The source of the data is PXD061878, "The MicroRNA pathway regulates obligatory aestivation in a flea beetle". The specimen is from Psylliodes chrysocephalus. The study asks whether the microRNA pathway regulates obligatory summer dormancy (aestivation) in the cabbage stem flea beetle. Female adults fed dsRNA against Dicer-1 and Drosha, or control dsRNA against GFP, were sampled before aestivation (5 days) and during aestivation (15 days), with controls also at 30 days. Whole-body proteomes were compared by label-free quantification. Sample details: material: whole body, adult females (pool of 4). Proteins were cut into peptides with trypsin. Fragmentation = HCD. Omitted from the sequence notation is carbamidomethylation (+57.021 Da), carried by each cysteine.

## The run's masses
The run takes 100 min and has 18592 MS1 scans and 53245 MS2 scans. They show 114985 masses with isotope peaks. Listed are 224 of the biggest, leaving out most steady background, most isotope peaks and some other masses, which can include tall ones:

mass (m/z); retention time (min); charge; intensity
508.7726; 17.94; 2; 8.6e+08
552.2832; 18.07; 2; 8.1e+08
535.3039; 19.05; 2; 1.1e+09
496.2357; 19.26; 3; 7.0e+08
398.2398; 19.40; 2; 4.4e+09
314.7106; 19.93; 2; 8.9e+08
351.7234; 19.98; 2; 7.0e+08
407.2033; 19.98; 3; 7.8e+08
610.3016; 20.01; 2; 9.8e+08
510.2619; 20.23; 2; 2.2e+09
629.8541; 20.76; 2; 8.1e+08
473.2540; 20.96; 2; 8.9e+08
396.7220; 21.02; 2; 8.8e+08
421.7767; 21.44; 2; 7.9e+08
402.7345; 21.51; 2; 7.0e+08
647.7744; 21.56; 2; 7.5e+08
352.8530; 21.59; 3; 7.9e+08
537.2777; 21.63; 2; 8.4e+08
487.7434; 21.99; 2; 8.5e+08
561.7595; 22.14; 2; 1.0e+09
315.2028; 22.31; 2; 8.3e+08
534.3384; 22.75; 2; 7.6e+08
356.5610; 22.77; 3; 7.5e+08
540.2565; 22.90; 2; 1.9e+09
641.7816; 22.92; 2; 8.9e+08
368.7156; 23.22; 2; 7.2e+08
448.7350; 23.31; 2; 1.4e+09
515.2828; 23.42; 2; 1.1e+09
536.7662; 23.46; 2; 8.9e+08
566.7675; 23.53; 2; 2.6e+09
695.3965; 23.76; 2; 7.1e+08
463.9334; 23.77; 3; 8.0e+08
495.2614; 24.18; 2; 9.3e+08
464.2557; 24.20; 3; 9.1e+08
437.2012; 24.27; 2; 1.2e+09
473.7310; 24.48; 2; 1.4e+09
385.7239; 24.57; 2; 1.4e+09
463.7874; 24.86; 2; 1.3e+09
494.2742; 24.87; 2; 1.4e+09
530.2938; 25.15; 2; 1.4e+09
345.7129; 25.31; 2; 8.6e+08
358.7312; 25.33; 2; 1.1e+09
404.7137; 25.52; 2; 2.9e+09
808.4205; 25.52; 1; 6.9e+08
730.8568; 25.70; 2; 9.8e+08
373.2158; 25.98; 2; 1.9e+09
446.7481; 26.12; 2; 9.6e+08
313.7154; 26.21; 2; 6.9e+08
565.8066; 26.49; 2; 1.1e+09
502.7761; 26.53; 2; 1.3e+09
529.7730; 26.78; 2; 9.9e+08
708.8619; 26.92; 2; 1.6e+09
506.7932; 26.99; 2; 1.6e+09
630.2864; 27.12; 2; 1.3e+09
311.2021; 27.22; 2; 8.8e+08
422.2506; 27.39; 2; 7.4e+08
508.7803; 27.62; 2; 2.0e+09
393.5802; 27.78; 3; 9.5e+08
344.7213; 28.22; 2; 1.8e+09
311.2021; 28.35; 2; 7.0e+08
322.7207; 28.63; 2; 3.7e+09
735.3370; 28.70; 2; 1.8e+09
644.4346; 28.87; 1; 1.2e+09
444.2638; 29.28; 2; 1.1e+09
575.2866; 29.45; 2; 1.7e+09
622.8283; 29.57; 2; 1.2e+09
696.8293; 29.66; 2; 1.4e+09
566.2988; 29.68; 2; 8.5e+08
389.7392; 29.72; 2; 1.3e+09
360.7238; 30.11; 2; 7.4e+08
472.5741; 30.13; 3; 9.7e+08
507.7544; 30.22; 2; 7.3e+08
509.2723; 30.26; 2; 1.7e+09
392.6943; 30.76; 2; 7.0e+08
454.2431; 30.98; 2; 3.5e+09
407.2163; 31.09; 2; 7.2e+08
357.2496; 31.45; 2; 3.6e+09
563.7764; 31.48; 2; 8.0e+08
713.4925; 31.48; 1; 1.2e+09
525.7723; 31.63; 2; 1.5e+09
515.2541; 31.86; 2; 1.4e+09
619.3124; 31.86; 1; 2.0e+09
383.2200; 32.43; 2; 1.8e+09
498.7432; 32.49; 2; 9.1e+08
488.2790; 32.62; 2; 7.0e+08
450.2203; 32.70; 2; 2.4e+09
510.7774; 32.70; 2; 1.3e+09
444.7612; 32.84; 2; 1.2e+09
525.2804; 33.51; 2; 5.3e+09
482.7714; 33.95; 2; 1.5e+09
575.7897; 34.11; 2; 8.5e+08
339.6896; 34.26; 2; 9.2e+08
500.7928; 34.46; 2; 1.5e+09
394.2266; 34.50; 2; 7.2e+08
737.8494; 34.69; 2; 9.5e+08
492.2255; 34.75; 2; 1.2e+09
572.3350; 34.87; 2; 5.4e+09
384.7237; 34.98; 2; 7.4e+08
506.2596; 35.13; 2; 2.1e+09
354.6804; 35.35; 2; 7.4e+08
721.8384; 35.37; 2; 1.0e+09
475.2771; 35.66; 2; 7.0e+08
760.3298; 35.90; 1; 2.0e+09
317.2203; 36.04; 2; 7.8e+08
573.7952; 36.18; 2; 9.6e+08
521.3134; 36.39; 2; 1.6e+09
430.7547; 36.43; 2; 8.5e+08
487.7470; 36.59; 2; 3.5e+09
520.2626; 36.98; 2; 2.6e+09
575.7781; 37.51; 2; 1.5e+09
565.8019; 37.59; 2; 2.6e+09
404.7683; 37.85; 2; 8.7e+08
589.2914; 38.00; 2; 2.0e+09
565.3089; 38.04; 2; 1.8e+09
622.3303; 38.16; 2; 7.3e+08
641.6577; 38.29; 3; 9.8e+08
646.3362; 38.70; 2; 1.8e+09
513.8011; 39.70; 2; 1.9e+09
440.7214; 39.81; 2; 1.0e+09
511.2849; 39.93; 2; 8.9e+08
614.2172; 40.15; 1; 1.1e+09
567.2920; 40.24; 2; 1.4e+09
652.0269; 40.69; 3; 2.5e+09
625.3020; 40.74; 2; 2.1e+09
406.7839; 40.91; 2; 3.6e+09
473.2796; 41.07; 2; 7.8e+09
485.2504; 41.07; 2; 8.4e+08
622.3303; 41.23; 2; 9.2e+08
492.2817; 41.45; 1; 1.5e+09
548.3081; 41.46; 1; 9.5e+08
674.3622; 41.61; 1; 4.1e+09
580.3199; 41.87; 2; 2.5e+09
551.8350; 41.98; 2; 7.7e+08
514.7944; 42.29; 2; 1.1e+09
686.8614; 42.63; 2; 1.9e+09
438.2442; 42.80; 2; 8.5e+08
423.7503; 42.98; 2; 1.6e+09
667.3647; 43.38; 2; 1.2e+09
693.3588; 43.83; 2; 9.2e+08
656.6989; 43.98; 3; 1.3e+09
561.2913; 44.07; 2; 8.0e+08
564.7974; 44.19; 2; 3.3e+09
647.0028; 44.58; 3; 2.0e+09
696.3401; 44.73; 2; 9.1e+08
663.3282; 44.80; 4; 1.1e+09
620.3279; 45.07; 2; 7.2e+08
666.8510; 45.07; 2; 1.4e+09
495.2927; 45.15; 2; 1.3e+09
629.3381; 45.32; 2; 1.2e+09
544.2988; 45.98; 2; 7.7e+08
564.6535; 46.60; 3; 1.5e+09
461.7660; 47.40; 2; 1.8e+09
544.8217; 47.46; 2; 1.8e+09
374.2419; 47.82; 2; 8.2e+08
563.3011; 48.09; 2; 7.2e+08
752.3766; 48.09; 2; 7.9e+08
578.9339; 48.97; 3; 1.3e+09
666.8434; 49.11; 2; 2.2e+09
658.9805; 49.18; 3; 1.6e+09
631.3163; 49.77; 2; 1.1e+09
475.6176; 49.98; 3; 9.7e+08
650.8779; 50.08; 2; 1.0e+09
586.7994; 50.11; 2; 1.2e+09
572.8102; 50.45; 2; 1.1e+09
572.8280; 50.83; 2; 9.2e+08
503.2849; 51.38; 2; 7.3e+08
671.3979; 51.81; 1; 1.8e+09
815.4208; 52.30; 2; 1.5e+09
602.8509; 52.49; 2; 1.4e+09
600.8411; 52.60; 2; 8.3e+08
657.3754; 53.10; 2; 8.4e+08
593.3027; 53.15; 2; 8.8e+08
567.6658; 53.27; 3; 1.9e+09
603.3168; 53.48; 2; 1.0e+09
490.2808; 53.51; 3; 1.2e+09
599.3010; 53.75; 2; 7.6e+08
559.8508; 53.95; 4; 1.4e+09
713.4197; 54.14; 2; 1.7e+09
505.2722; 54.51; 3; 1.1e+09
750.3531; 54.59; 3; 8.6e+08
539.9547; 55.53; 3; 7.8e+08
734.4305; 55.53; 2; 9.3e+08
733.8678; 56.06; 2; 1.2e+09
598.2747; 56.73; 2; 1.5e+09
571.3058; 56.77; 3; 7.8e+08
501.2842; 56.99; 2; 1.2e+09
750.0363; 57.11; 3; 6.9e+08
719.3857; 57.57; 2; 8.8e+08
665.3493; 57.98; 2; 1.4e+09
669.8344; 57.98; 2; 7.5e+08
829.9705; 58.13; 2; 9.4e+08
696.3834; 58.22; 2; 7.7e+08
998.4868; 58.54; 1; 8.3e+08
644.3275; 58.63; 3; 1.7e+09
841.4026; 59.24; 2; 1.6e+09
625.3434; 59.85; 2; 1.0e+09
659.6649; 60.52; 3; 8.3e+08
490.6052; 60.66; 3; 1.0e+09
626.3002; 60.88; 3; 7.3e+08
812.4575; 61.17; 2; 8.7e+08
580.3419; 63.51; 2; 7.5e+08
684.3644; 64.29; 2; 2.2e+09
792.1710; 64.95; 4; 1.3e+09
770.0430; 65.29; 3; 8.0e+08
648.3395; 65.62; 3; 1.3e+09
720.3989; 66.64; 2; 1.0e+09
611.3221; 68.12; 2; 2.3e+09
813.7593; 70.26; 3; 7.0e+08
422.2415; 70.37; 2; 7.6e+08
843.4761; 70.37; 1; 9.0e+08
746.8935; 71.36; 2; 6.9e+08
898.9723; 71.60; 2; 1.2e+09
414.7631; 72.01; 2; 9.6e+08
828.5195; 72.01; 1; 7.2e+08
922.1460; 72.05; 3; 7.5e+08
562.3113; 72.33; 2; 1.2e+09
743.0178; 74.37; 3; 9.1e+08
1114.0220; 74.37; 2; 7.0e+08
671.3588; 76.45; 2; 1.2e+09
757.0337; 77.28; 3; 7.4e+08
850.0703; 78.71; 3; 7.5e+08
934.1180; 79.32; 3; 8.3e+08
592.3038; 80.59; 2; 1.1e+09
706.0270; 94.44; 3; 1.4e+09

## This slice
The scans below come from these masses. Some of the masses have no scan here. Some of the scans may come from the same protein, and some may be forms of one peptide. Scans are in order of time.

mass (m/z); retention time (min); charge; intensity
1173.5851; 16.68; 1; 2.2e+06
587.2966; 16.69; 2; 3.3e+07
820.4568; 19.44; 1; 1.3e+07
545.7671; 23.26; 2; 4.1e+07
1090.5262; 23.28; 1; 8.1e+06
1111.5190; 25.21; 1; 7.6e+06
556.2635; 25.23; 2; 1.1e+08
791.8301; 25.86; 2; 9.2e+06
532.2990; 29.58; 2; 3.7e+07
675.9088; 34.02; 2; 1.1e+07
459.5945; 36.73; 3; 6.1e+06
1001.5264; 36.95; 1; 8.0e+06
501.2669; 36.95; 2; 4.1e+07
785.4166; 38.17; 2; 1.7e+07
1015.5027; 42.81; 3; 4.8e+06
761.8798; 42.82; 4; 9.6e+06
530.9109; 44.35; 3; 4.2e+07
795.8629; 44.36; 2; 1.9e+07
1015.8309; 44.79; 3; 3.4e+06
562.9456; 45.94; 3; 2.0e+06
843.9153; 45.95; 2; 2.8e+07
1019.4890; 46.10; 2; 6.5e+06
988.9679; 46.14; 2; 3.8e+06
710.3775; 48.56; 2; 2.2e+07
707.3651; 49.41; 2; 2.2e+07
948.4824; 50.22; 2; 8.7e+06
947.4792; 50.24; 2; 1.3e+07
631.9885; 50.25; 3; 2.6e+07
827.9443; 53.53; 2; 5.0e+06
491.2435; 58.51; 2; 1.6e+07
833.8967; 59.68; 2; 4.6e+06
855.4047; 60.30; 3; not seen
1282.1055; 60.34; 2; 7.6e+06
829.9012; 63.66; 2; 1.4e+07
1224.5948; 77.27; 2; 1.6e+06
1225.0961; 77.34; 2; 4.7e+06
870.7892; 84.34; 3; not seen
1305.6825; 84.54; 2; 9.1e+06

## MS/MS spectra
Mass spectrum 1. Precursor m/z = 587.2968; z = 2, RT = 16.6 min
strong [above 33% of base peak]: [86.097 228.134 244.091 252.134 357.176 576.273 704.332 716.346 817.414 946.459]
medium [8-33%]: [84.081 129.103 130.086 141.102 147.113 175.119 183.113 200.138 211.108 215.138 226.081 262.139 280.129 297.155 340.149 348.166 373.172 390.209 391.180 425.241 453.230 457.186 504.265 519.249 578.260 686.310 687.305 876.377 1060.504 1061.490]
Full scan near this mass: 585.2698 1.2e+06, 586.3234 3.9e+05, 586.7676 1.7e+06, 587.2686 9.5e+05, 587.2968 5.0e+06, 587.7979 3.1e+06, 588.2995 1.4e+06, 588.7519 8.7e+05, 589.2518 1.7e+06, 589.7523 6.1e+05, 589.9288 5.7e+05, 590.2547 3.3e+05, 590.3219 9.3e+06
Sequence: INELQGESGAR
ID confidence: secure
Runners-up: none found
Ion assignments:
L/I immonium 86.097
y1 175.119
a2 200.138
b2-17 211.108
NE-18 internal 226.081
b2 228.134
NE internal 244.091
y6-17^2 280.129
b3-17 340.149
b3 357.176
y4 390.209
b4-17 453.230
y5 519.249
y6 576.273
y7-17 687.305
y7 704.332
y8 817.414
y9 946.459
y10 1060.504

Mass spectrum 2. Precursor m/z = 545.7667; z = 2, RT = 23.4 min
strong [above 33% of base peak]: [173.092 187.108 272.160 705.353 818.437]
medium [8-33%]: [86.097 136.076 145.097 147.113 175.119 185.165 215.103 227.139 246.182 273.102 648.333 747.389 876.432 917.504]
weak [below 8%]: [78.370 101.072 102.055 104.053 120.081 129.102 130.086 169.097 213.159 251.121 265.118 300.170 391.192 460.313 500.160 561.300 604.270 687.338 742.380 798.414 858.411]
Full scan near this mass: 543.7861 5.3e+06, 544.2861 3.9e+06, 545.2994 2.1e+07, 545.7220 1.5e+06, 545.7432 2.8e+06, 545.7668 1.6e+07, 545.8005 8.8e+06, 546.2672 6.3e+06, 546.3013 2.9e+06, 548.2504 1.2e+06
Sequence: DVEGDDTIVK
ID confidence: secure
Runners-up: none found
Ion assignments:
L/I immonium 86.097
E immonium 102.055
y1-18 129.102
y1-17 130.086
y1 147.113
a2 187.108
b2 215.103
y2 246.182
y4 460.313
y7 747.389
y8 876.432
Probably mixed in: TAVIGSGISER, charge 2, m/z 545.30; its peaks: b2 173.092, y1 175.119, b3 272.160, y3 391.192, y5 561.300, y6 648.333, y7 705.353, y8 818.437, y9 917.504

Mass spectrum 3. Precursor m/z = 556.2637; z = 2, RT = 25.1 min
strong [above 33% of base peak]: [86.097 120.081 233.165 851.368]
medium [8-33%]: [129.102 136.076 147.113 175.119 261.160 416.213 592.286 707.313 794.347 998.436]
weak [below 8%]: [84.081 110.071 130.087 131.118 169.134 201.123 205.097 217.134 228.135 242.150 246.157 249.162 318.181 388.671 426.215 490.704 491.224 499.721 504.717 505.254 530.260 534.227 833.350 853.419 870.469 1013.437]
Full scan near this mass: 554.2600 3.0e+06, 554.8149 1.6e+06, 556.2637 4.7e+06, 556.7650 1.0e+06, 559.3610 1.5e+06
Sequence: LFGSDSCVAR
ID confidence: secure
Runners-up: none found
Ion assignments:
L/I immonium 86.097
F immonium 120.081
y1 175.119
FG internal 205.097
a2 233.165
y2 246.157
b2 261.160
b3 318.181
y7-18^2 388.671
y9^2 499.721
y4 505.254
y5 592.286
y6 707.313
y7 794.347
y8-18 833.350
y8 851.368
y9 998.436

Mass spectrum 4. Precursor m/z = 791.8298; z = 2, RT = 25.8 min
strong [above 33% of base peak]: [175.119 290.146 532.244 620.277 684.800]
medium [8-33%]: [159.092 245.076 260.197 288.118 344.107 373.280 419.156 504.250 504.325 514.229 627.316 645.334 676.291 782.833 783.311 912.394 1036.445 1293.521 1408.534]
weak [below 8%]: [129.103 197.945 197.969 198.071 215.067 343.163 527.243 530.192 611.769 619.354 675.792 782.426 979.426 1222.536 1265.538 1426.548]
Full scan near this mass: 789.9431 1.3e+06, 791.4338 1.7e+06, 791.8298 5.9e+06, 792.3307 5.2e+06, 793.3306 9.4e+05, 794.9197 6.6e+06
Sequence: (ac)-GDEWGGNSYREDR
ID confidence: probable
Runners-up: none found
Ion assignments:
W immonium 159.092
y1 175.119
b2 215.067
DE internal 245.076
y2 290.146
b3 344.107
y9^2 527.243
b4 530.192
y10-17^2 611.769
y10^2 620.277
y11-18^2 675.792
y11-17^2 676.291
y11^2 684.800
parent-18^2 782.833
parent-17^2 783.311
y8-17 979.426
y9-17 1036.445
y10-17 1222.536
b11 1293.521
b12 1408.534

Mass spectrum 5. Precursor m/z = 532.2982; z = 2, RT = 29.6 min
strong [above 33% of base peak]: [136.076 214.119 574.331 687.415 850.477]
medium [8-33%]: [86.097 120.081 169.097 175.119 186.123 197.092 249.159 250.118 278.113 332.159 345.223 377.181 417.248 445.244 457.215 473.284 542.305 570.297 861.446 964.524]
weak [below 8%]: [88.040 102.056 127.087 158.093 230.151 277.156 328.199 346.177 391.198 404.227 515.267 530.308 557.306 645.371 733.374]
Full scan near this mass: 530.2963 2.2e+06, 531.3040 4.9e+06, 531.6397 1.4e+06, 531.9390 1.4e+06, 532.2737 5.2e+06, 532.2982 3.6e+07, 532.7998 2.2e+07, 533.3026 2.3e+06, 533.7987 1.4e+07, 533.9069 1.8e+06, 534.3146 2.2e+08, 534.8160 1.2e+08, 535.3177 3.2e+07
Sequence: VNYITQGLR
ID confidence: secure
Runners-up: none found
Ion assignments:
L/I immonium 86.097
Y immonium 136.076
y1-17 158.093
y1 175.119
a2 186.123
b2-17 197.092
b2 214.119
YI-28 internal 249.159
NY-28 internal 250.118
YI internal 277.156
NY internal 278.113
y3-17 328.199
y3 345.223
b3 377.181
NYI internal 391.198
y4 473.284
y5-17 557.306
y5 574.331
y6 687.415
y7 850.477
y8 964.524
Probably mixed in: DRANIYSELQQTR, charge 3, m/z 531.94; its peaks: y3 404.227, b4 457.215, b5 570.297, y5 645.371, y7 861.446

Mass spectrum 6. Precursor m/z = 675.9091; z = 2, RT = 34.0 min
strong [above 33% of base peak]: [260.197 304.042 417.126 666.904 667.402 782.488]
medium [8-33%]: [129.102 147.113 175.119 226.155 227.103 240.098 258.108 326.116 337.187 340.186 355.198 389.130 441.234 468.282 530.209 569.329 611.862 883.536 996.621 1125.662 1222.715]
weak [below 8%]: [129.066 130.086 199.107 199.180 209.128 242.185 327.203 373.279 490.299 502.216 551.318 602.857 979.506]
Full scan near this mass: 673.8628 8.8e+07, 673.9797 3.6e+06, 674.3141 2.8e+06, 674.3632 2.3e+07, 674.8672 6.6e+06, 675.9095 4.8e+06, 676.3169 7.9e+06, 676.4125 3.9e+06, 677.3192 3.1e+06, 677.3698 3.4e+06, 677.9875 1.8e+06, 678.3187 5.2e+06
Sequence: KPELTPVAIVAGR
ID confidence: favoured
Runners-up: none found
Ion assignments:
AG internal 129.066
y1 175.119
TP internal 199.107
b2-17 209.128
b2 226.155
PE internal 227.103
a3 327.203
b3-18 337.187
PEL internal 340.186
b3 355.198
PELT internal 441.234
b4 468.282
y10-17^2 490.299
b5-18 551.318
b5 569.329
y12-18^2 602.857
y12^2 611.862
parent-18^2 666.904
parent-17^2 667.402
y8 782.488
y9 883.536
y10 996.621
y11 1125.662
y12 1222.715

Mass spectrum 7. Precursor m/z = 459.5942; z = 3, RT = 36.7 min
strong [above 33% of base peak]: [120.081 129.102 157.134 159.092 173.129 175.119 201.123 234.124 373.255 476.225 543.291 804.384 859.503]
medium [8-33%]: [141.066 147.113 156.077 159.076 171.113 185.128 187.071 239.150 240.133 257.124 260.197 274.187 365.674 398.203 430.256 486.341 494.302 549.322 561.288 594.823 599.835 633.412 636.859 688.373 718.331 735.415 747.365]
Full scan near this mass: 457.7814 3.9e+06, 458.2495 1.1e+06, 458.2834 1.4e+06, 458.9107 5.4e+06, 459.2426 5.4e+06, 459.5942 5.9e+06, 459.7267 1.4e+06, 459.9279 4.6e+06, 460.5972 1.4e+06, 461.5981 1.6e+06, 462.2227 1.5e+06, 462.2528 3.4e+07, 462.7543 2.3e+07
Sequence: NFQKPEFLVVR
ID confidence: secure
Runners-up: none found
Ion assignments:
F immonium 120.081
y1 175.119
a2 234.124
y2 274.187
y3 373.255
y7^2 430.256
y4 486.341
y8^2 494.302
b9-18^2 543.291
y9-18^2 549.322
y5 633.412
y7 859.503

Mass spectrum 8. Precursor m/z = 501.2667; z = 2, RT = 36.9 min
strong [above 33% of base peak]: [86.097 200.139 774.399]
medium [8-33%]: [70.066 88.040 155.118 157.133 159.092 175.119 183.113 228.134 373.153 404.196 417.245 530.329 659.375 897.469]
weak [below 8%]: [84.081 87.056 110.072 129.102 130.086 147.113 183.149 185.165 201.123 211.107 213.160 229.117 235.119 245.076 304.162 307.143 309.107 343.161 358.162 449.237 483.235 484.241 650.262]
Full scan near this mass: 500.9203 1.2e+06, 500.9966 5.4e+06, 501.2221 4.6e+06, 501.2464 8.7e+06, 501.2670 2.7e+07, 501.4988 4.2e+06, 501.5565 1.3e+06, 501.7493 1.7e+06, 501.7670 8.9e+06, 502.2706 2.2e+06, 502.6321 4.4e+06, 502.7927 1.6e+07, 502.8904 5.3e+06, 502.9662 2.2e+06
Sequence: NLDELIER
ID confidence: secure
Runners-up: none found
Ion assignments:
L/I immonium 86.097
a1 87.056
D immonium 88.040
y1 175.119
a2 200.139
LD-28 internal 201.123
b2-17 211.107
b2 228.134
LD internal 229.117
DE internal 245.076
y2 304.162
b3 343.161
LDE internal 358.162
y3 417.245
y4 530.329
y5 659.375
y6 774.399

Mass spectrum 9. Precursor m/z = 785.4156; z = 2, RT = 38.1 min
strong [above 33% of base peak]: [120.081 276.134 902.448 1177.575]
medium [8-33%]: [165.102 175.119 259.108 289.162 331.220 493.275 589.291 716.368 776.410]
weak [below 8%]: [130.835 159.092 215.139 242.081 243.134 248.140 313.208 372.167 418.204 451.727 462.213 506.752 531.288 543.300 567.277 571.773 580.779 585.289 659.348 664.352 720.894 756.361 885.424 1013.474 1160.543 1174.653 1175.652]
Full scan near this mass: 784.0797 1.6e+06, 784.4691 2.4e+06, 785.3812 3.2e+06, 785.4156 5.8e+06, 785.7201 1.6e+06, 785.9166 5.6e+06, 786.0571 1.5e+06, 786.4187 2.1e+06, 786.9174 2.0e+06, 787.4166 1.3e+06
Sequence: ELINDLVTEPDRR
ID confidence: secure
Runners-up: none found
Ion assignments:
y1 175.119
a2 215.139
b2 243.134
y2-18 313.208
y2 331.220
y8^2 493.275
y4 543.300
b5-18 567.277
b5 585.289
y11^2 664.352
y12^2 720.894
y6-17 756.361
parent-18^2 776.410

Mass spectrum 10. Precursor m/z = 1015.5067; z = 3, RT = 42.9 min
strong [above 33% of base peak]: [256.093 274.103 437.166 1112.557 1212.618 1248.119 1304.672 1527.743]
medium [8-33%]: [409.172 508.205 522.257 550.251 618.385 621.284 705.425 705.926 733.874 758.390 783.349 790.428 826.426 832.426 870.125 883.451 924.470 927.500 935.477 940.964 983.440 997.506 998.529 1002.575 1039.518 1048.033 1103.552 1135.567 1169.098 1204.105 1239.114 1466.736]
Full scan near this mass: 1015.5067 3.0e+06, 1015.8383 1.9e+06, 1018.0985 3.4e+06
Sequence: DSAYIASLETLDNGKPYAHAHGDLATSVK
ID confidence: secure
Runners-up: none found
Ion assignments:
b3-18 256.093
b3 274.103
a4 409.172
b4 437.166
a5 522.257
b5 550.251
y6 618.385
b6 621.284
y14^2 733.874
y8 790.428
y16^2 826.426
y17^2 883.451
y26^3 924.470
y9 927.500
y18^2 940.964
y19^2 997.506
y10 998.529
y20-17^2 1039.518
y20^2 1048.033
y21-18^2 1103.552
y21^2 1112.557
y11 1135.567
y22^2 1169.098
y23-17^2 1204.105
y23^2 1212.618
y24-18^2 1239.114
y24^2 1248.119
y25^2 1304.672
y14 1466.736

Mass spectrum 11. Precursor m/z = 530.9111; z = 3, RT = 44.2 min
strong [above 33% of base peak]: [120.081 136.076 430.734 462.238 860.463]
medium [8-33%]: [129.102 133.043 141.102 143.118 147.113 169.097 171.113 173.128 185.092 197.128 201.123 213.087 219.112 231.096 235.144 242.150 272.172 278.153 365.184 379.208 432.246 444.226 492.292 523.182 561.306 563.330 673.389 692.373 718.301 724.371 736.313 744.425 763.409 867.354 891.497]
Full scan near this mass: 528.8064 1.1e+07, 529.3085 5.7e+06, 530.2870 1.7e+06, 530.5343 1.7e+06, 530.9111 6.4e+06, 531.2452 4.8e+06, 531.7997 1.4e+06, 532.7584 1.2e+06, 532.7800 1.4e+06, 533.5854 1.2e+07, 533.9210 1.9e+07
Sequence: DDKFETMYVPSMK
ID confidence: secure
Runners-up: none found
Ion assignments:
F immonium 120.081
y1-18 129.102
Y immonium 136.076
y1 147.113
y2 278.153
y3 365.184
y4-18 444.226
y4 462.238
y5 561.306
b6-18 718.301
y6 724.371
b6 736.313
b7 867.354

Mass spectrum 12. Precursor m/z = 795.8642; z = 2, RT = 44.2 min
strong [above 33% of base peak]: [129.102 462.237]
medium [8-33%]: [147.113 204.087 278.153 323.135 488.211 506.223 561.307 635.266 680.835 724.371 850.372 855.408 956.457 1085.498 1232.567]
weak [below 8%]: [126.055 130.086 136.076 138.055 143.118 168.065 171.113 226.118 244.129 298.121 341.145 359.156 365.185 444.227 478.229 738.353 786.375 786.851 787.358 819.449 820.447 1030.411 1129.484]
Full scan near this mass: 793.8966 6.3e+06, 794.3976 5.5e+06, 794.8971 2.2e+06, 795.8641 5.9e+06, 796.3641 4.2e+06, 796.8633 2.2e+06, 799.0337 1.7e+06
Same neutral mass as scan 11, at another charge and at about the same time. Shared peaks include that scan's y1, y2, y3, y4, y5 and y6.
Sequence: DDKFETMYVPSMK
ID confidence: secure
Runners-up: none found
Ion assignments:
y1-18 129.102
y1-17 130.086
Y immonium 136.076
y1 147.113
DK internal 244.129
y2 278.153
b3-18 341.145
b3 359.156
y3 365.185
y4-18 444.227
y4 462.237
a4 478.229
b4-18 488.211
b4 506.223
y5 561.307
b5 635.266
y11^2 680.835
y6 724.371
y12^2 738.353
parent-18^2 786.851
parent-18^2+i 787.358
y7 855.408
y8 956.457
b8 1030.411
y9 1085.498
b9 1129.484
y10 1232.567

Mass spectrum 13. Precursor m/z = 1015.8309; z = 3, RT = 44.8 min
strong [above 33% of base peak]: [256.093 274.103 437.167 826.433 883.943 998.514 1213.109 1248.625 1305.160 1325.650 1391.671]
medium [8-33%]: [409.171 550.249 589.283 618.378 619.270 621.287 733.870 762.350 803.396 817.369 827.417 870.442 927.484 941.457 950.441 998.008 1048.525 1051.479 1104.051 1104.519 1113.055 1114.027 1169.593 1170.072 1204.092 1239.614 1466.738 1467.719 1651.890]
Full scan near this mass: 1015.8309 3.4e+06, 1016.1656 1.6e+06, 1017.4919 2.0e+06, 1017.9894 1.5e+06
Against scan 10, the neutral mass is about 0.97 Da heavier. Recurring here: that scan's b5, b6, y6, y9, y10, y14, y14^2 and y16^2. Moved by the same mass, divided by the ion's charge: scan 10's y17^2 to 883.943, y18^2 to 941.457, y19^2 to 998.008, y20^2 to 1048.525, y21^2 to 1113.055.
Sequence: DSAYIASLETLDN(deam)GKPYAHAHGDLATSVK
ID confidence: secure
Runners-up: none found
Ion assignments:
b3-18 256.093
b3 274.103
a4 409.171
b4 437.167
b5 550.249
y6 618.378
b6 621.287
y14^2 733.870
b8-18 803.396
y16^2 826.433
y17^2 883.943
y9 927.484
y18^2 941.457
b9 950.441
y19^2 998.008
y10 998.514
y20^2 1048.525
b10 1051.479
y21-18^2 1104.051
y21-17^2 1104.519
y21^2 1113.055
y22^2 1169.593
y23-18^2 1204.092
y23^2 1213.109
y24-18^2 1239.614
y24^2 1248.625
y25^2 1305.160
b27-18^2 1391.671
y14 1466.738

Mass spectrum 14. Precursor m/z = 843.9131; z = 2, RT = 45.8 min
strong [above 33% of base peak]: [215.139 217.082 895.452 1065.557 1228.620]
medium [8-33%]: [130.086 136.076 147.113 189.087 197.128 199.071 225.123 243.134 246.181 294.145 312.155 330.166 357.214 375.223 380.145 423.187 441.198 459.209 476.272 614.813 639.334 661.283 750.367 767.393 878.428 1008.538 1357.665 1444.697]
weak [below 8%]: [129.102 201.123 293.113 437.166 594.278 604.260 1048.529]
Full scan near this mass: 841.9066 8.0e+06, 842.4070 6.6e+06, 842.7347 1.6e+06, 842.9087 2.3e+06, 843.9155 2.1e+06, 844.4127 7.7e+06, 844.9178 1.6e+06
Sequence: ELSEYGLQQYTEVK
ID confidence: secure
Runners-up: none found
Ion assignments:
y1-18 129.102
y1-17 130.086
Y immonium 136.076
y1 147.113
SE-28 internal 189.087
SE-18 internal 199.071
LS internal 201.123
a2 215.139
SE internal 217.082
b2-18 225.123
b2 243.134
y2 246.181
EY internal 293.113
b3-18 312.155
b3 330.166
y3-18 357.214
y3 375.223
SEY internal 380.145
SEYG internal 437.166
b4-18 441.198
b4 459.209
y4 476.272
b5-18 604.260
y10^2 614.813
y5 639.334
b6-18 661.283
y6-17 750.367
y6 767.393
y7-17 878.428
y7 895.452
y8 1008.538
y9-17 1048.529
y9 1065.557
y10 1228.620
y11 1357.665
y12 1444.697

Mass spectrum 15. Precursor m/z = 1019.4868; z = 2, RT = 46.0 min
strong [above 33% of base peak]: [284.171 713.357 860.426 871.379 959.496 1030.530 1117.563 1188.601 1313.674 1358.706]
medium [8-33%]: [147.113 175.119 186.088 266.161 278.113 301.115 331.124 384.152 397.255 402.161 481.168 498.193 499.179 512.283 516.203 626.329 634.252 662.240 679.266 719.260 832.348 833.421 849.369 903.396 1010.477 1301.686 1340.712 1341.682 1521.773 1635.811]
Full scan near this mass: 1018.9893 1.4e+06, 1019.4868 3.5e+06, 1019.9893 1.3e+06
Sequence: ANDTNYGLASAVFSNDIHK picked at isotope +1
ID confidence: secure
Runners-up: none found
Ion assignments:
y1 147.113
b2 186.088
y2-18 266.161
NY internal 278.113
y2 284.171
b3 301.115
NDT internal 331.124
b4-18 384.152
y3 397.255
b4 402.161
b5-18 498.193
b5-17 499.179
y4 512.283
b5 516.203
y5 626.329
b6-17 662.240
b6 679.266
y6 713.357
b7-17 719.260
b8-17 832.348
b8 849.369
y7 860.426
y8 959.496
parent-17^2 1010.477
y9 1030.530
y10 1117.563
y11 1188.601
y12 1301.686
y13-17 1341.682
y13 1358.706
y14 1521.773
y15 1635.811

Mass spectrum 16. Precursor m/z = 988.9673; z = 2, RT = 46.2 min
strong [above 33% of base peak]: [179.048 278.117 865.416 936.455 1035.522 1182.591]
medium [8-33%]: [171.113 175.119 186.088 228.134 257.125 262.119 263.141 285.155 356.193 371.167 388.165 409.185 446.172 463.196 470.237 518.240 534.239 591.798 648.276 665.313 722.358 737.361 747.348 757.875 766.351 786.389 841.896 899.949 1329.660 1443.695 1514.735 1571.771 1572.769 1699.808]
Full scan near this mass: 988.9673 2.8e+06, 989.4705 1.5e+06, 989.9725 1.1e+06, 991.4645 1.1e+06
Sequence: VAVENSHQAVFFNAGQVC
ID confidence: secure
Runners-up: none found
Ion assignments:
b2 171.113
y1 179.048
NA internal 186.088
QV internal 228.134
AGQ internal 257.125
FN internal 262.119
y2 278.117
GQV internal 285.155
AGQV internal 356.193
NAGQ internal 371.167
y3-18 388.165
FFN internal 409.185
y4-17 446.172
y4 463.196
y5 534.239
b11^2 591.798
y6 648.276
b13^2 722.358
b7 737.361
b14^2 757.875
b15^2 786.389
b16-17^2 841.896
b8 865.416
b17^2 899.949
b9 936.455
b10 1035.522
b11 1182.591
b12 1329.660
b13 1443.695
b14 1514.735
b15 1571.771
b15+i 1572.769
b16 1699.808

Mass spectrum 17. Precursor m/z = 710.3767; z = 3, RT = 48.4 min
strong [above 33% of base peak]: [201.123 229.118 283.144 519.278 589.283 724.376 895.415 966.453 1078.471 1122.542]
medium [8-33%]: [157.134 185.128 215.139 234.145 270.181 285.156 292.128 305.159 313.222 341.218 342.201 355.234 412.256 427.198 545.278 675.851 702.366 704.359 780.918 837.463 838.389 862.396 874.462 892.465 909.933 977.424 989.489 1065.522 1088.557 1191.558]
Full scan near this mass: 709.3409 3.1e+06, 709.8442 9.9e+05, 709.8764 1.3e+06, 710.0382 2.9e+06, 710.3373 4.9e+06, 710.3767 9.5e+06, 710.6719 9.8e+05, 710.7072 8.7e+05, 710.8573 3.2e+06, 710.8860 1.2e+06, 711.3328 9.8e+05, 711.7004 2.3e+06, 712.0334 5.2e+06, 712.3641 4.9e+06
Sequence: YAGYIIPPPPPRPNFDASR picked at isotope +1
ID confidence: probable
Runners-up: none found
Ion assignments:
b3 292.128
y12^2 675.851
parent-17^3 704.359
y13^2 724.376
y14^2 780.918
y15^2 837.463

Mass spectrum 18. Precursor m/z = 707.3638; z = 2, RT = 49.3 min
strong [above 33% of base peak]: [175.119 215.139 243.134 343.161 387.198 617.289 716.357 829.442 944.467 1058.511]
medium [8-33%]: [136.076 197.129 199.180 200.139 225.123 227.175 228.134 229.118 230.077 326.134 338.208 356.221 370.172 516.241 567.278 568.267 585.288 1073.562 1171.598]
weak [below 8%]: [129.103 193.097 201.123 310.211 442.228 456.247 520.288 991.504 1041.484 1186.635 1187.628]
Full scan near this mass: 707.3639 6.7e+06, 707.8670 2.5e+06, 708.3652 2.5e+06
Relative to scan 9, the neutral mass is about 156.10 Da lighter. Recurring here: that scan's b2, b5 and y1. Shifted by that mass: scan 9's y4 to 387.198 (y3 here).
Sequence: ELINDLVTEPDR
ID confidence: secure
Runners-up: none found
Ion assignments:
y1 175.119
LI-28 internal 199.180
IN-28 internal 200.139
VT internal 201.123
a2 215.139
b2-18 225.123
LI internal 227.175
IN internal 228.134
DL internal 229.118
ND internal 230.077
b2 243.134
b3-18 338.208
IND internal 343.161
b3 356.221
y3-17 370.172
y3 387.198
NDLV internal 442.228
LIND internal 456.247
y4 516.241
b5-18 567.278
b5-17 568.267
b5 585.288
y5 617.289
y6 716.357
y7 829.442
y8 944.467
y9-17 1041.484
y9 1058.511
y10 1171.598

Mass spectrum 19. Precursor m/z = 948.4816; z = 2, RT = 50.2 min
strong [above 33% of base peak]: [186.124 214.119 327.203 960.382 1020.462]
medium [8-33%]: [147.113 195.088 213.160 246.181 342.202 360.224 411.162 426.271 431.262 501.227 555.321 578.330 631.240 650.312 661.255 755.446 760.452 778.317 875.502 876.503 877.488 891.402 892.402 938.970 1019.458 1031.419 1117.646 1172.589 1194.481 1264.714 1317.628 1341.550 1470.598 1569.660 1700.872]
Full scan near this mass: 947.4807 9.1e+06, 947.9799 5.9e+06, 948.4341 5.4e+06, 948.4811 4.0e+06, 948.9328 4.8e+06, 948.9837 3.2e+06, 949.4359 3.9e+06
Sequence: HGSEGYFLQPTVFANVK picked at isotope +2
ID confidence: secure
Runners-up: none found
Ion assignments:
y1 147.113
b2 195.088
y2 246.181
y3 360.224
b4 411.162
y4 431.262
b9-18^2 501.227
y5 578.330
b7 778.317
y8 875.502
y8+i 876.503
b8 891.402
b8+i 892.402
parent-17^2 938.970
b9 1019.458
b9+i 1020.462

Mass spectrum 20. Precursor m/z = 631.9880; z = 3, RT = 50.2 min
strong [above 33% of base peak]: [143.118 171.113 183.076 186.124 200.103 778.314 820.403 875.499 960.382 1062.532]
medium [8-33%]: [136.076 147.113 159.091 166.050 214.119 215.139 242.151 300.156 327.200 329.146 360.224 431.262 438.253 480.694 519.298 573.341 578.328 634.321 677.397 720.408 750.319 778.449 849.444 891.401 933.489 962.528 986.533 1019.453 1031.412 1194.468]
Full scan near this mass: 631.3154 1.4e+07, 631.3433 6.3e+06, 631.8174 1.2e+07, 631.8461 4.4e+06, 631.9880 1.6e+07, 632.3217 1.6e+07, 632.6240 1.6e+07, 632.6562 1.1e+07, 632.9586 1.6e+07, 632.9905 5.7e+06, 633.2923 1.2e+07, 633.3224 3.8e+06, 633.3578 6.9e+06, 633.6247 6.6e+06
Sequence: HGSEGYFLQPTVFANVK
ID confidence: secure
Runners-up: none found
Ion assignments:
Y immonium 136.076
y1 147.113
y3 360.224
y4 431.262
y8^2 438.253
y5 578.328
y6 677.397
a7 750.319
b7 778.314
y7 778.449
y8 875.499
b8 891.401
y9-17 986.533
b9 1019.453
Probably mixed in: AQELWDCIVK, charge 2, m/z 631.32; its peaks: b2 200.103, b3 329.146, y4 519.298, y5 634.321, y6 820.403, y7 933.489, y8 1062.532

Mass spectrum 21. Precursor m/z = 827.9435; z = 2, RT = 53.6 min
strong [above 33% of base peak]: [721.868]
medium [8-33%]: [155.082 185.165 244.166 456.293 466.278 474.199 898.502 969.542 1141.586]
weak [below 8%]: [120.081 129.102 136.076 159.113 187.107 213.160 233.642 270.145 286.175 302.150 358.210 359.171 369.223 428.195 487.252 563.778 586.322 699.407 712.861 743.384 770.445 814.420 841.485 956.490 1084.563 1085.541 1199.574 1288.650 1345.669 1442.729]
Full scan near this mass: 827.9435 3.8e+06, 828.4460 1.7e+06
Sequence: IVPGFGDAGAALVENPK
ID confidence: secure
Runners-up: none found
Ion assignments:
F immonium 120.081
y1-18 129.102
PG internal 155.082
a2 185.165
b2 213.160
y2 244.166
PGF internal 302.150
y3 358.210
PGFG internal 359.171
PGFGD internal 474.199
y4 487.252
y5 586.322
y6 699.407
y15-18^2 712.861
y15^2 721.868
y7 770.445
b9 814.420
y8 841.485
y9 898.502
b11 956.490
y10 969.542
y11 1084.563
y12 1141.586
y13 1288.650
y14 1345.669
y15 1442.729

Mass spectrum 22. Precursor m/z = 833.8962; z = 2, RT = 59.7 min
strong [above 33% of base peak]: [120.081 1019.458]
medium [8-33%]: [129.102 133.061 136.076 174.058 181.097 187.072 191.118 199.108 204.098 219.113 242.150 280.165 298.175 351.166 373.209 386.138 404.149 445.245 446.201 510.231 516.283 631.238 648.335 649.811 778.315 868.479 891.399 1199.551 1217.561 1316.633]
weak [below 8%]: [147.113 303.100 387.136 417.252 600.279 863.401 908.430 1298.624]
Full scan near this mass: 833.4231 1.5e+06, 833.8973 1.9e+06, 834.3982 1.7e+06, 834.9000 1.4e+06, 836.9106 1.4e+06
Relative to scan 20, the neutral mass is about 227.16 Da lighter. Shared peaks include scan 20's b7, b8 and b9. Shifted by that mass: that scan's y3 to 133.061 (y1 here), y4 to 204.098 (y2 here), y5 to 351.166 (y3 here), y8 to 648.335 (y6 here).
Sequence: HGSEGYFLQPTVFAN
ID confidence: secure
Runners-up: none found
Ion assignments:
F immonium 120.081
y1 133.061
Y immonium 136.076
PT-18 internal 181.097
y2-17 187.072
FA-28 internal 191.118
PT internal 199.108
y2 204.098
FA internal 219.113
LQ internal 242.150
PTV-18 internal 280.165
PTV internal 298.175
y3 351.166
PTVF internal 445.245
b8^2 446.201
b9^2 510.231
PTVFA internal 516.283
b11-18^2 600.279
y6 648.335
b12-18^2 649.811
b7 778.315
a8 863.401
b8 891.399
b9 1019.458
b11-18 1199.551
b11 1217.561
b12-18 1298.624
b12 1316.633

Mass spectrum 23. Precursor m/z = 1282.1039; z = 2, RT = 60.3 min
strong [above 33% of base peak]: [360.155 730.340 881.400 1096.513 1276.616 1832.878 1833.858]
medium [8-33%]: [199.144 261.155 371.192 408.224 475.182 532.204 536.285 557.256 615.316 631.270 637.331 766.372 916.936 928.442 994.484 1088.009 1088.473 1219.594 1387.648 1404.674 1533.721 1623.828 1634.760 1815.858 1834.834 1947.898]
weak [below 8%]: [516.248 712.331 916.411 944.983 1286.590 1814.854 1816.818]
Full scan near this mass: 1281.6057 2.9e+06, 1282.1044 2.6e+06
Sequence: VVGDPFDPTTEQGPQIDETQFNK picked at isotope +1
ID confidence: secure
Runners-up: none found
Ion assignments:
b2 199.144
y2 261.155
DPF internal 360.155
b4 371.192
y3 408.224
DPFD internal 475.182
y4 536.285
PTTEQ internal 557.256
b6 615.316
y5 637.331
b7-18 712.331
b7 730.340
y6 766.372
y7 881.400
y16^2 916.936
b9 928.442
y8 994.484
y19^2 1096.513
y10 1219.594
y11 1276.616
b12 1286.590
y12-17 1387.648
y12 1404.674
y13 1533.721
y14 1634.760
y16-18 1814.854
y16-18+i 1815.858
y16 1832.878
y17 1947.898

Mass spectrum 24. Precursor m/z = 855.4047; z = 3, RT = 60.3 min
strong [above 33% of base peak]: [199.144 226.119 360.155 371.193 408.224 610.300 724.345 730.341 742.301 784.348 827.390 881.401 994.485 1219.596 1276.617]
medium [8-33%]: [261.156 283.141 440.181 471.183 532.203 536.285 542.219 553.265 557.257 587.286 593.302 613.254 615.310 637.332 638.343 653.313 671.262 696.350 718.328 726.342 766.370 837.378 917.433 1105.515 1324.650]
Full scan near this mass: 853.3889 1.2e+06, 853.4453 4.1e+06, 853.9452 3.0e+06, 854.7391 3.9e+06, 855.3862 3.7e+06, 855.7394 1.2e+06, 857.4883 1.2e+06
Sequence: VVGDPFDPTTEQGPQIDETQFNK picked at isotope +2
ID confidence: probable
Runners-up: VVGDPFDPTTEQ(deam)GPQIDETQFNK picked at isotope +1 [outside chance]
Ion assignments, taking the likeliest candidate:
b2 199.144
PQ internal 226.119
y2 261.156
QGP internal 283.141
DPF internal 360.155
b4 371.193
y3 408.224
y4 536.285
y9-17^2 553.265
PTTEQ internal 557.257
y10^2 610.300
b6 615.310
y5 637.332
b7 730.341
y6 766.370
b8 827.390
y7 881.401
y8 994.485
y9-17 1105.515
y10 1219.596
y11 1276.617

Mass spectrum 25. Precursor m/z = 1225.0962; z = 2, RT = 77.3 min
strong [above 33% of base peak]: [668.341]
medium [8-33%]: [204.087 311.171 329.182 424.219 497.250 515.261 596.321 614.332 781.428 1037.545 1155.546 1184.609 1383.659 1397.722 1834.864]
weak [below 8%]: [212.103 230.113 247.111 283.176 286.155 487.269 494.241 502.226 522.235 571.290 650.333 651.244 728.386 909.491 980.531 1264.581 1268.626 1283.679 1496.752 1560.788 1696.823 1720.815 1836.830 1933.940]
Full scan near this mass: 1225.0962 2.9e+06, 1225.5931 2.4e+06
Sequence: AGTVWVNCYNVFGAQIPFGGYK picked at isotope +1
ID confidence: secure
Runners-up: none found
Ion assignments:
b3-18 212.103
b3 230.113
VW internal 286.155
b4-18 311.171
b4 329.182
y4 424.219
a5 487.269
b5-18 497.250
b5 515.261
PFGGY internal 522.235
y5 571.290
b6-18 596.321
b6 614.332
y6 668.341
b7 728.386
y7 781.428
y8 909.491
y9 980.531
y10 1037.545
y11 1184.609
b11 1264.581
y12 1283.679
y13 1397.722
y14 1560.788
y15 1720.815
y16 1834.864
y17 1933.940

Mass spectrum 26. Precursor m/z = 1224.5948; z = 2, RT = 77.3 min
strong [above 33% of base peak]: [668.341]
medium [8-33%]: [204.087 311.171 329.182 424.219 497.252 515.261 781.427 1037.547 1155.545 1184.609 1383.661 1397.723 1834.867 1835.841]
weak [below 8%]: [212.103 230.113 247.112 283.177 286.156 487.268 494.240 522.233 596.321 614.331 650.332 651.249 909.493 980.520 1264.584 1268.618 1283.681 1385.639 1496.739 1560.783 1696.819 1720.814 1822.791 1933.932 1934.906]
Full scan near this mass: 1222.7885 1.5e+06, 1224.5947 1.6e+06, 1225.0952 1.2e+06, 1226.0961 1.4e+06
Sequence: AGTVWVNCYNVFGAQIPFGGYK
ID confidence: secure
Runners-up: none found
Ion assignments:
b3-18 212.103
b3 230.113
VW internal 286.156
b4-18 311.171
b4 329.182
y4 424.219
a5 487.268
b5-18 497.252
b5 515.261
PFGGY internal 522.233
b6-18 596.321
b6 614.331
y6 668.341
y7 781.427
y8 909.493
y9 980.520
y10 1037.547
y11 1184.609
b11 1264.584
y12 1283.681
y13 1397.723
y14 1560.783
y15 1720.814
y16 1834.867
y17 1933.932

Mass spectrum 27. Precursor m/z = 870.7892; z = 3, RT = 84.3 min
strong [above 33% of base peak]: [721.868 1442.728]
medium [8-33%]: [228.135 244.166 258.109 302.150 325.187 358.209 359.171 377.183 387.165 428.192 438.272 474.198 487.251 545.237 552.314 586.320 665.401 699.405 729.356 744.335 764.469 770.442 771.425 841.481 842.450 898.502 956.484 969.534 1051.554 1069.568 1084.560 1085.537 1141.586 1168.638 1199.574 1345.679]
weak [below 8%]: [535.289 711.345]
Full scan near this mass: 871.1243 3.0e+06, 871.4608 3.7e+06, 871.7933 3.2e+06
Relative to scan 21, this peptide measures about 955.47 Da heavier. Shared peaks include scan 21's y8, y9, y10, y11, y12, y14, y15 and y15^2. Shifted by that mass: that scan's b2 to 1168.638 (b12 here).
Sequence: EAGFPAGVLNIVPGFGDAGAALVENPK
ID confidence: secure
Runners-up: none found
Ion assignments:
LN internal 228.135
y2 244.166
b3 258.109
GFP internal 302.150
PAGV internal 325.187
y3 358.209
PGFG internal 359.171
b4-18 387.165
PAGVL internal 438.272
PGFGD internal 474.198
y4 487.251
PGFGDA internal 545.237
PAGVLN internal 552.314
y5 586.320
y6 699.405
b8-18 711.345
y15^2 721.868
b8 729.356
y7 770.442
y8 841.481
y9 898.502
b10 956.484
y10 969.534
b11-18 1051.554
b11 1069.568
y11 1084.560
y12 1141.586
b12 1168.638
y14 1345.679
y15 1442.728

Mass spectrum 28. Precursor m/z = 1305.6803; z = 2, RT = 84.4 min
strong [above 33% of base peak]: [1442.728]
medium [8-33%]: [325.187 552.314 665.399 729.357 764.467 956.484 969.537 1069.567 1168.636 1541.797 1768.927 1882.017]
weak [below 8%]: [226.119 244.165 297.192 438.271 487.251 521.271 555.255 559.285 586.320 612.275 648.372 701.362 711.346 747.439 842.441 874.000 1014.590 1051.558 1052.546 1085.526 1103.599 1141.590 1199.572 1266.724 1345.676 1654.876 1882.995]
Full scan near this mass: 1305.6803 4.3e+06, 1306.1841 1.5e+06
Same neutral mass as scan 27, in a different charge state and at about the same time. The peaks in common include that scan's b12, y2, y4, y5, y10, y12, y14 and y15.
Sequence: EAGFPAGVLNIVPGFGDAGAALVENPK
ID confidence: probable
Runners-up: none found
Ion assignments:
PAG internal 226.119
y2 244.165
PAGV internal 325.187
PAGVL internal 438.271
y4 487.251
PAGVLN internal 552.314
b6-18 555.255
y5 586.320
b7-18 612.275
a8 701.362
b8-18 711.346
b8 729.357
b9 842.441
b10 956.484
y10 969.537
b11-18 1051.558
b11-17 1052.546
b11 1069.567
y23^2 1103.599
y12 1141.590
b12 1168.636
y14 1345.676
y15 1442.728
y16 1541.797
y17 1654.876
y18 1768.927
y19 1882.017

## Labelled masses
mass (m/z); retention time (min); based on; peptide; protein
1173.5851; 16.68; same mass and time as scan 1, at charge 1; INELQGESGAR; K Homology domain-containing protein (A0A9P0G957)
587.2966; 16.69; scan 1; INELQGESGAR; K Homology domain-containing protein (A0A9P0G957)
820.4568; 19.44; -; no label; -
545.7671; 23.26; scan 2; DVEGDDTIVK; K Homology domain-containing protein (A0A9P0G957)
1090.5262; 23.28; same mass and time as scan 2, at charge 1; DVEGDDTIVK; K Homology domain-containing protein (A0A9P0G957)
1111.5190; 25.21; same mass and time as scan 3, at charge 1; LFGSDSCVAR; K Homology domain-containing protein (A0A9P0G957)
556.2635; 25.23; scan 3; LFGSDSCVAR; K Homology domain-containing protein (A0A9P0G957)
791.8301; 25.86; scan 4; (ac)-GDEWGGNSYREDR; K Homology domain-containing protein (A0A9P0G957)
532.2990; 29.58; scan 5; VNYITQGLR; Aldehyde dehydrogenase domain-containing protein (A0A9P0GKG8)
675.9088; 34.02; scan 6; KPELTPVAIVAGR (uncertain); -
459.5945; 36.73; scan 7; NFQKPEFLVVR; Sorting nexin (A0A9P0CRZ4)
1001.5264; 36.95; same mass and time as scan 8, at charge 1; NLDELIER; Aldehyde dehydrogenase domain-containing protein (A0A9P0GKG8)
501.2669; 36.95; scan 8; NLDELIER; Aldehyde dehydrogenase domain-containing protein (A0A9P0GKG8)
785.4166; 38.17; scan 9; ELINDLVTEPDRR; K Homology domain-containing protein (A0A9P0G957)
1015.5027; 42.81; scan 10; DSAYIASLETLDNGKPYAHAHGDLATSVK; Aldehyde dehydrogenase domain-containing protein (A0A9P0GKG8)
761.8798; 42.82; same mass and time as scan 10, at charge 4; DSAYIASLETLDNGKPYAHAHGDLATSVK; Aldehyde dehydrogenase domain-containing protein (A0A9P0GKG8)
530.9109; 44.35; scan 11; DDKFETMYVPSMK; K Homology domain-containing protein (A0A9P0G957)
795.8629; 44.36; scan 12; DDKFETMYVPSMK; K Homology domain-containing protein (A0A9P0G957)
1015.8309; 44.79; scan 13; DSAYIASLETLDN(deam)GKPYAHAHGDLATSVK; Aldehyde dehydrogenase domain-containing protein (A0A9P0GKG8)
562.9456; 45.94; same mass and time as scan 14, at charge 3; ELSEYGLQQYTEVK; Aldehyde dehydrogenase domain-containing protein (A0A9P0GKG8)
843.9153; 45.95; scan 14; ELSEYGLQQYTEVK; Aldehyde dehydrogenase domain-containing protein (A0A9P0GKG8)
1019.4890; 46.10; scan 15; ANDTNYGLASAVFSNDIHK picked at isotope +1; Aldehyde dehydrogenase domain-containing protein (A0A9P0GKG8)
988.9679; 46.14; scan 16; VAVENSHQAVFFNAGQVC; Aldehyde dehydrogenase domain-containing protein (A0A9P0GKG8)
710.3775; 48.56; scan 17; YAGYIIPPPPPRPNFDASR picked at isotope +1; Sorting nexin (A0A9P0CRZ4)
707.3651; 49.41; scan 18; ELINDLVTEPDR; K Homology domain-containing protein (A0A9P0G957)
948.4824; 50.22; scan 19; HGSEGYFLQPTVFANVK picked at isotope +2; Aldehyde dehydrogenase domain-containing protein (A0A9P0GKG8)
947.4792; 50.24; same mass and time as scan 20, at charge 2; HGSEGYFLQPTVFANVK; Aldehyde dehydrogenase domain-containing protein (A0A9P0GKG8)
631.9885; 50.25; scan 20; HGSEGYFLQPTVFANVK; Aldehyde dehydrogenase domain-containing protein (A0A9P0GKG8)
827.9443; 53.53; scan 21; IVPGFGDAGAALVENPK; Aldehyde dehydrogenase domain-containing protein (A0A9P0GKG8)
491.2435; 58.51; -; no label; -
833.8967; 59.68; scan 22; HGSEGYFLQPTVFAN; Aldehyde dehydrogenase domain-containing protein (A0A9P0GKG8)
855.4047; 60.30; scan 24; VVGDPFDPTTEQGPQIDETQFNK picked at isotope +2; Aldehyde dehydrogenase domain-containing protein (A0A9P0GKG8)
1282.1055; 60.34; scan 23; VVGDPFDPTTEQGPQIDETQFNK picked at isotope +1; Aldehyde dehydrogenase domain-containing protein (A0A9P0GKG8)
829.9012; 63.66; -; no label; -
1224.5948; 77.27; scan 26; AGTVWVNCYNVFGAQIPFGGYK; Aldehyde dehydrogenase domain-containing protein (A0A9P0GKG8)
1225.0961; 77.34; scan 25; AGTVWVNCYNVFGAQIPFGGYK picked at isotope +1; Aldehyde dehydrogenase domain-containing protein (A0A9P0GKG8)
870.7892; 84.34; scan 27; EAGFPAGVLNIVPGFGDAGAALVENPK; Aldehyde dehydrogenase domain-containing protein (A0A9P0GKG8)
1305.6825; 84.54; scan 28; EAGFPAGVLNIVPGFGDAGAALVENPK; Aldehyde dehydrogenase domain-containing protein (A0A9P0GKG8)

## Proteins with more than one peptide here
- Scans 1, 2, 3, 4, 9, 11, 12 and 18: 7 peptides of K Homology domain-containing protein (PSYICH_LOCUS2479, A0A9P0G957). These scans cover residues 2-14, 62-74, 86-96, 102-121 and 124-136 of its 137 residues.
- Scans 5, 8, 10, 13, 14, 15, 16, 19, 20, 21, 22, 23, 24, 25, 26, 27 and 28: 12 peptides of Aldehyde dehydrogenase domain-containing protein (PSYICH_LOCUS13986, A0A9P0GKG8). These scans cover residues 112-140, 223-249, 297-314, 342-364, 386-402, 424-481 and 488-501 of its 512 residues.
- Scans 7 and 17: 2 peptides of Sorting nexin (PSYICH_LOCUS5683, A0A9P0CRZ4). These scans cover residues 45-55 and 73-91 of its 394 residues.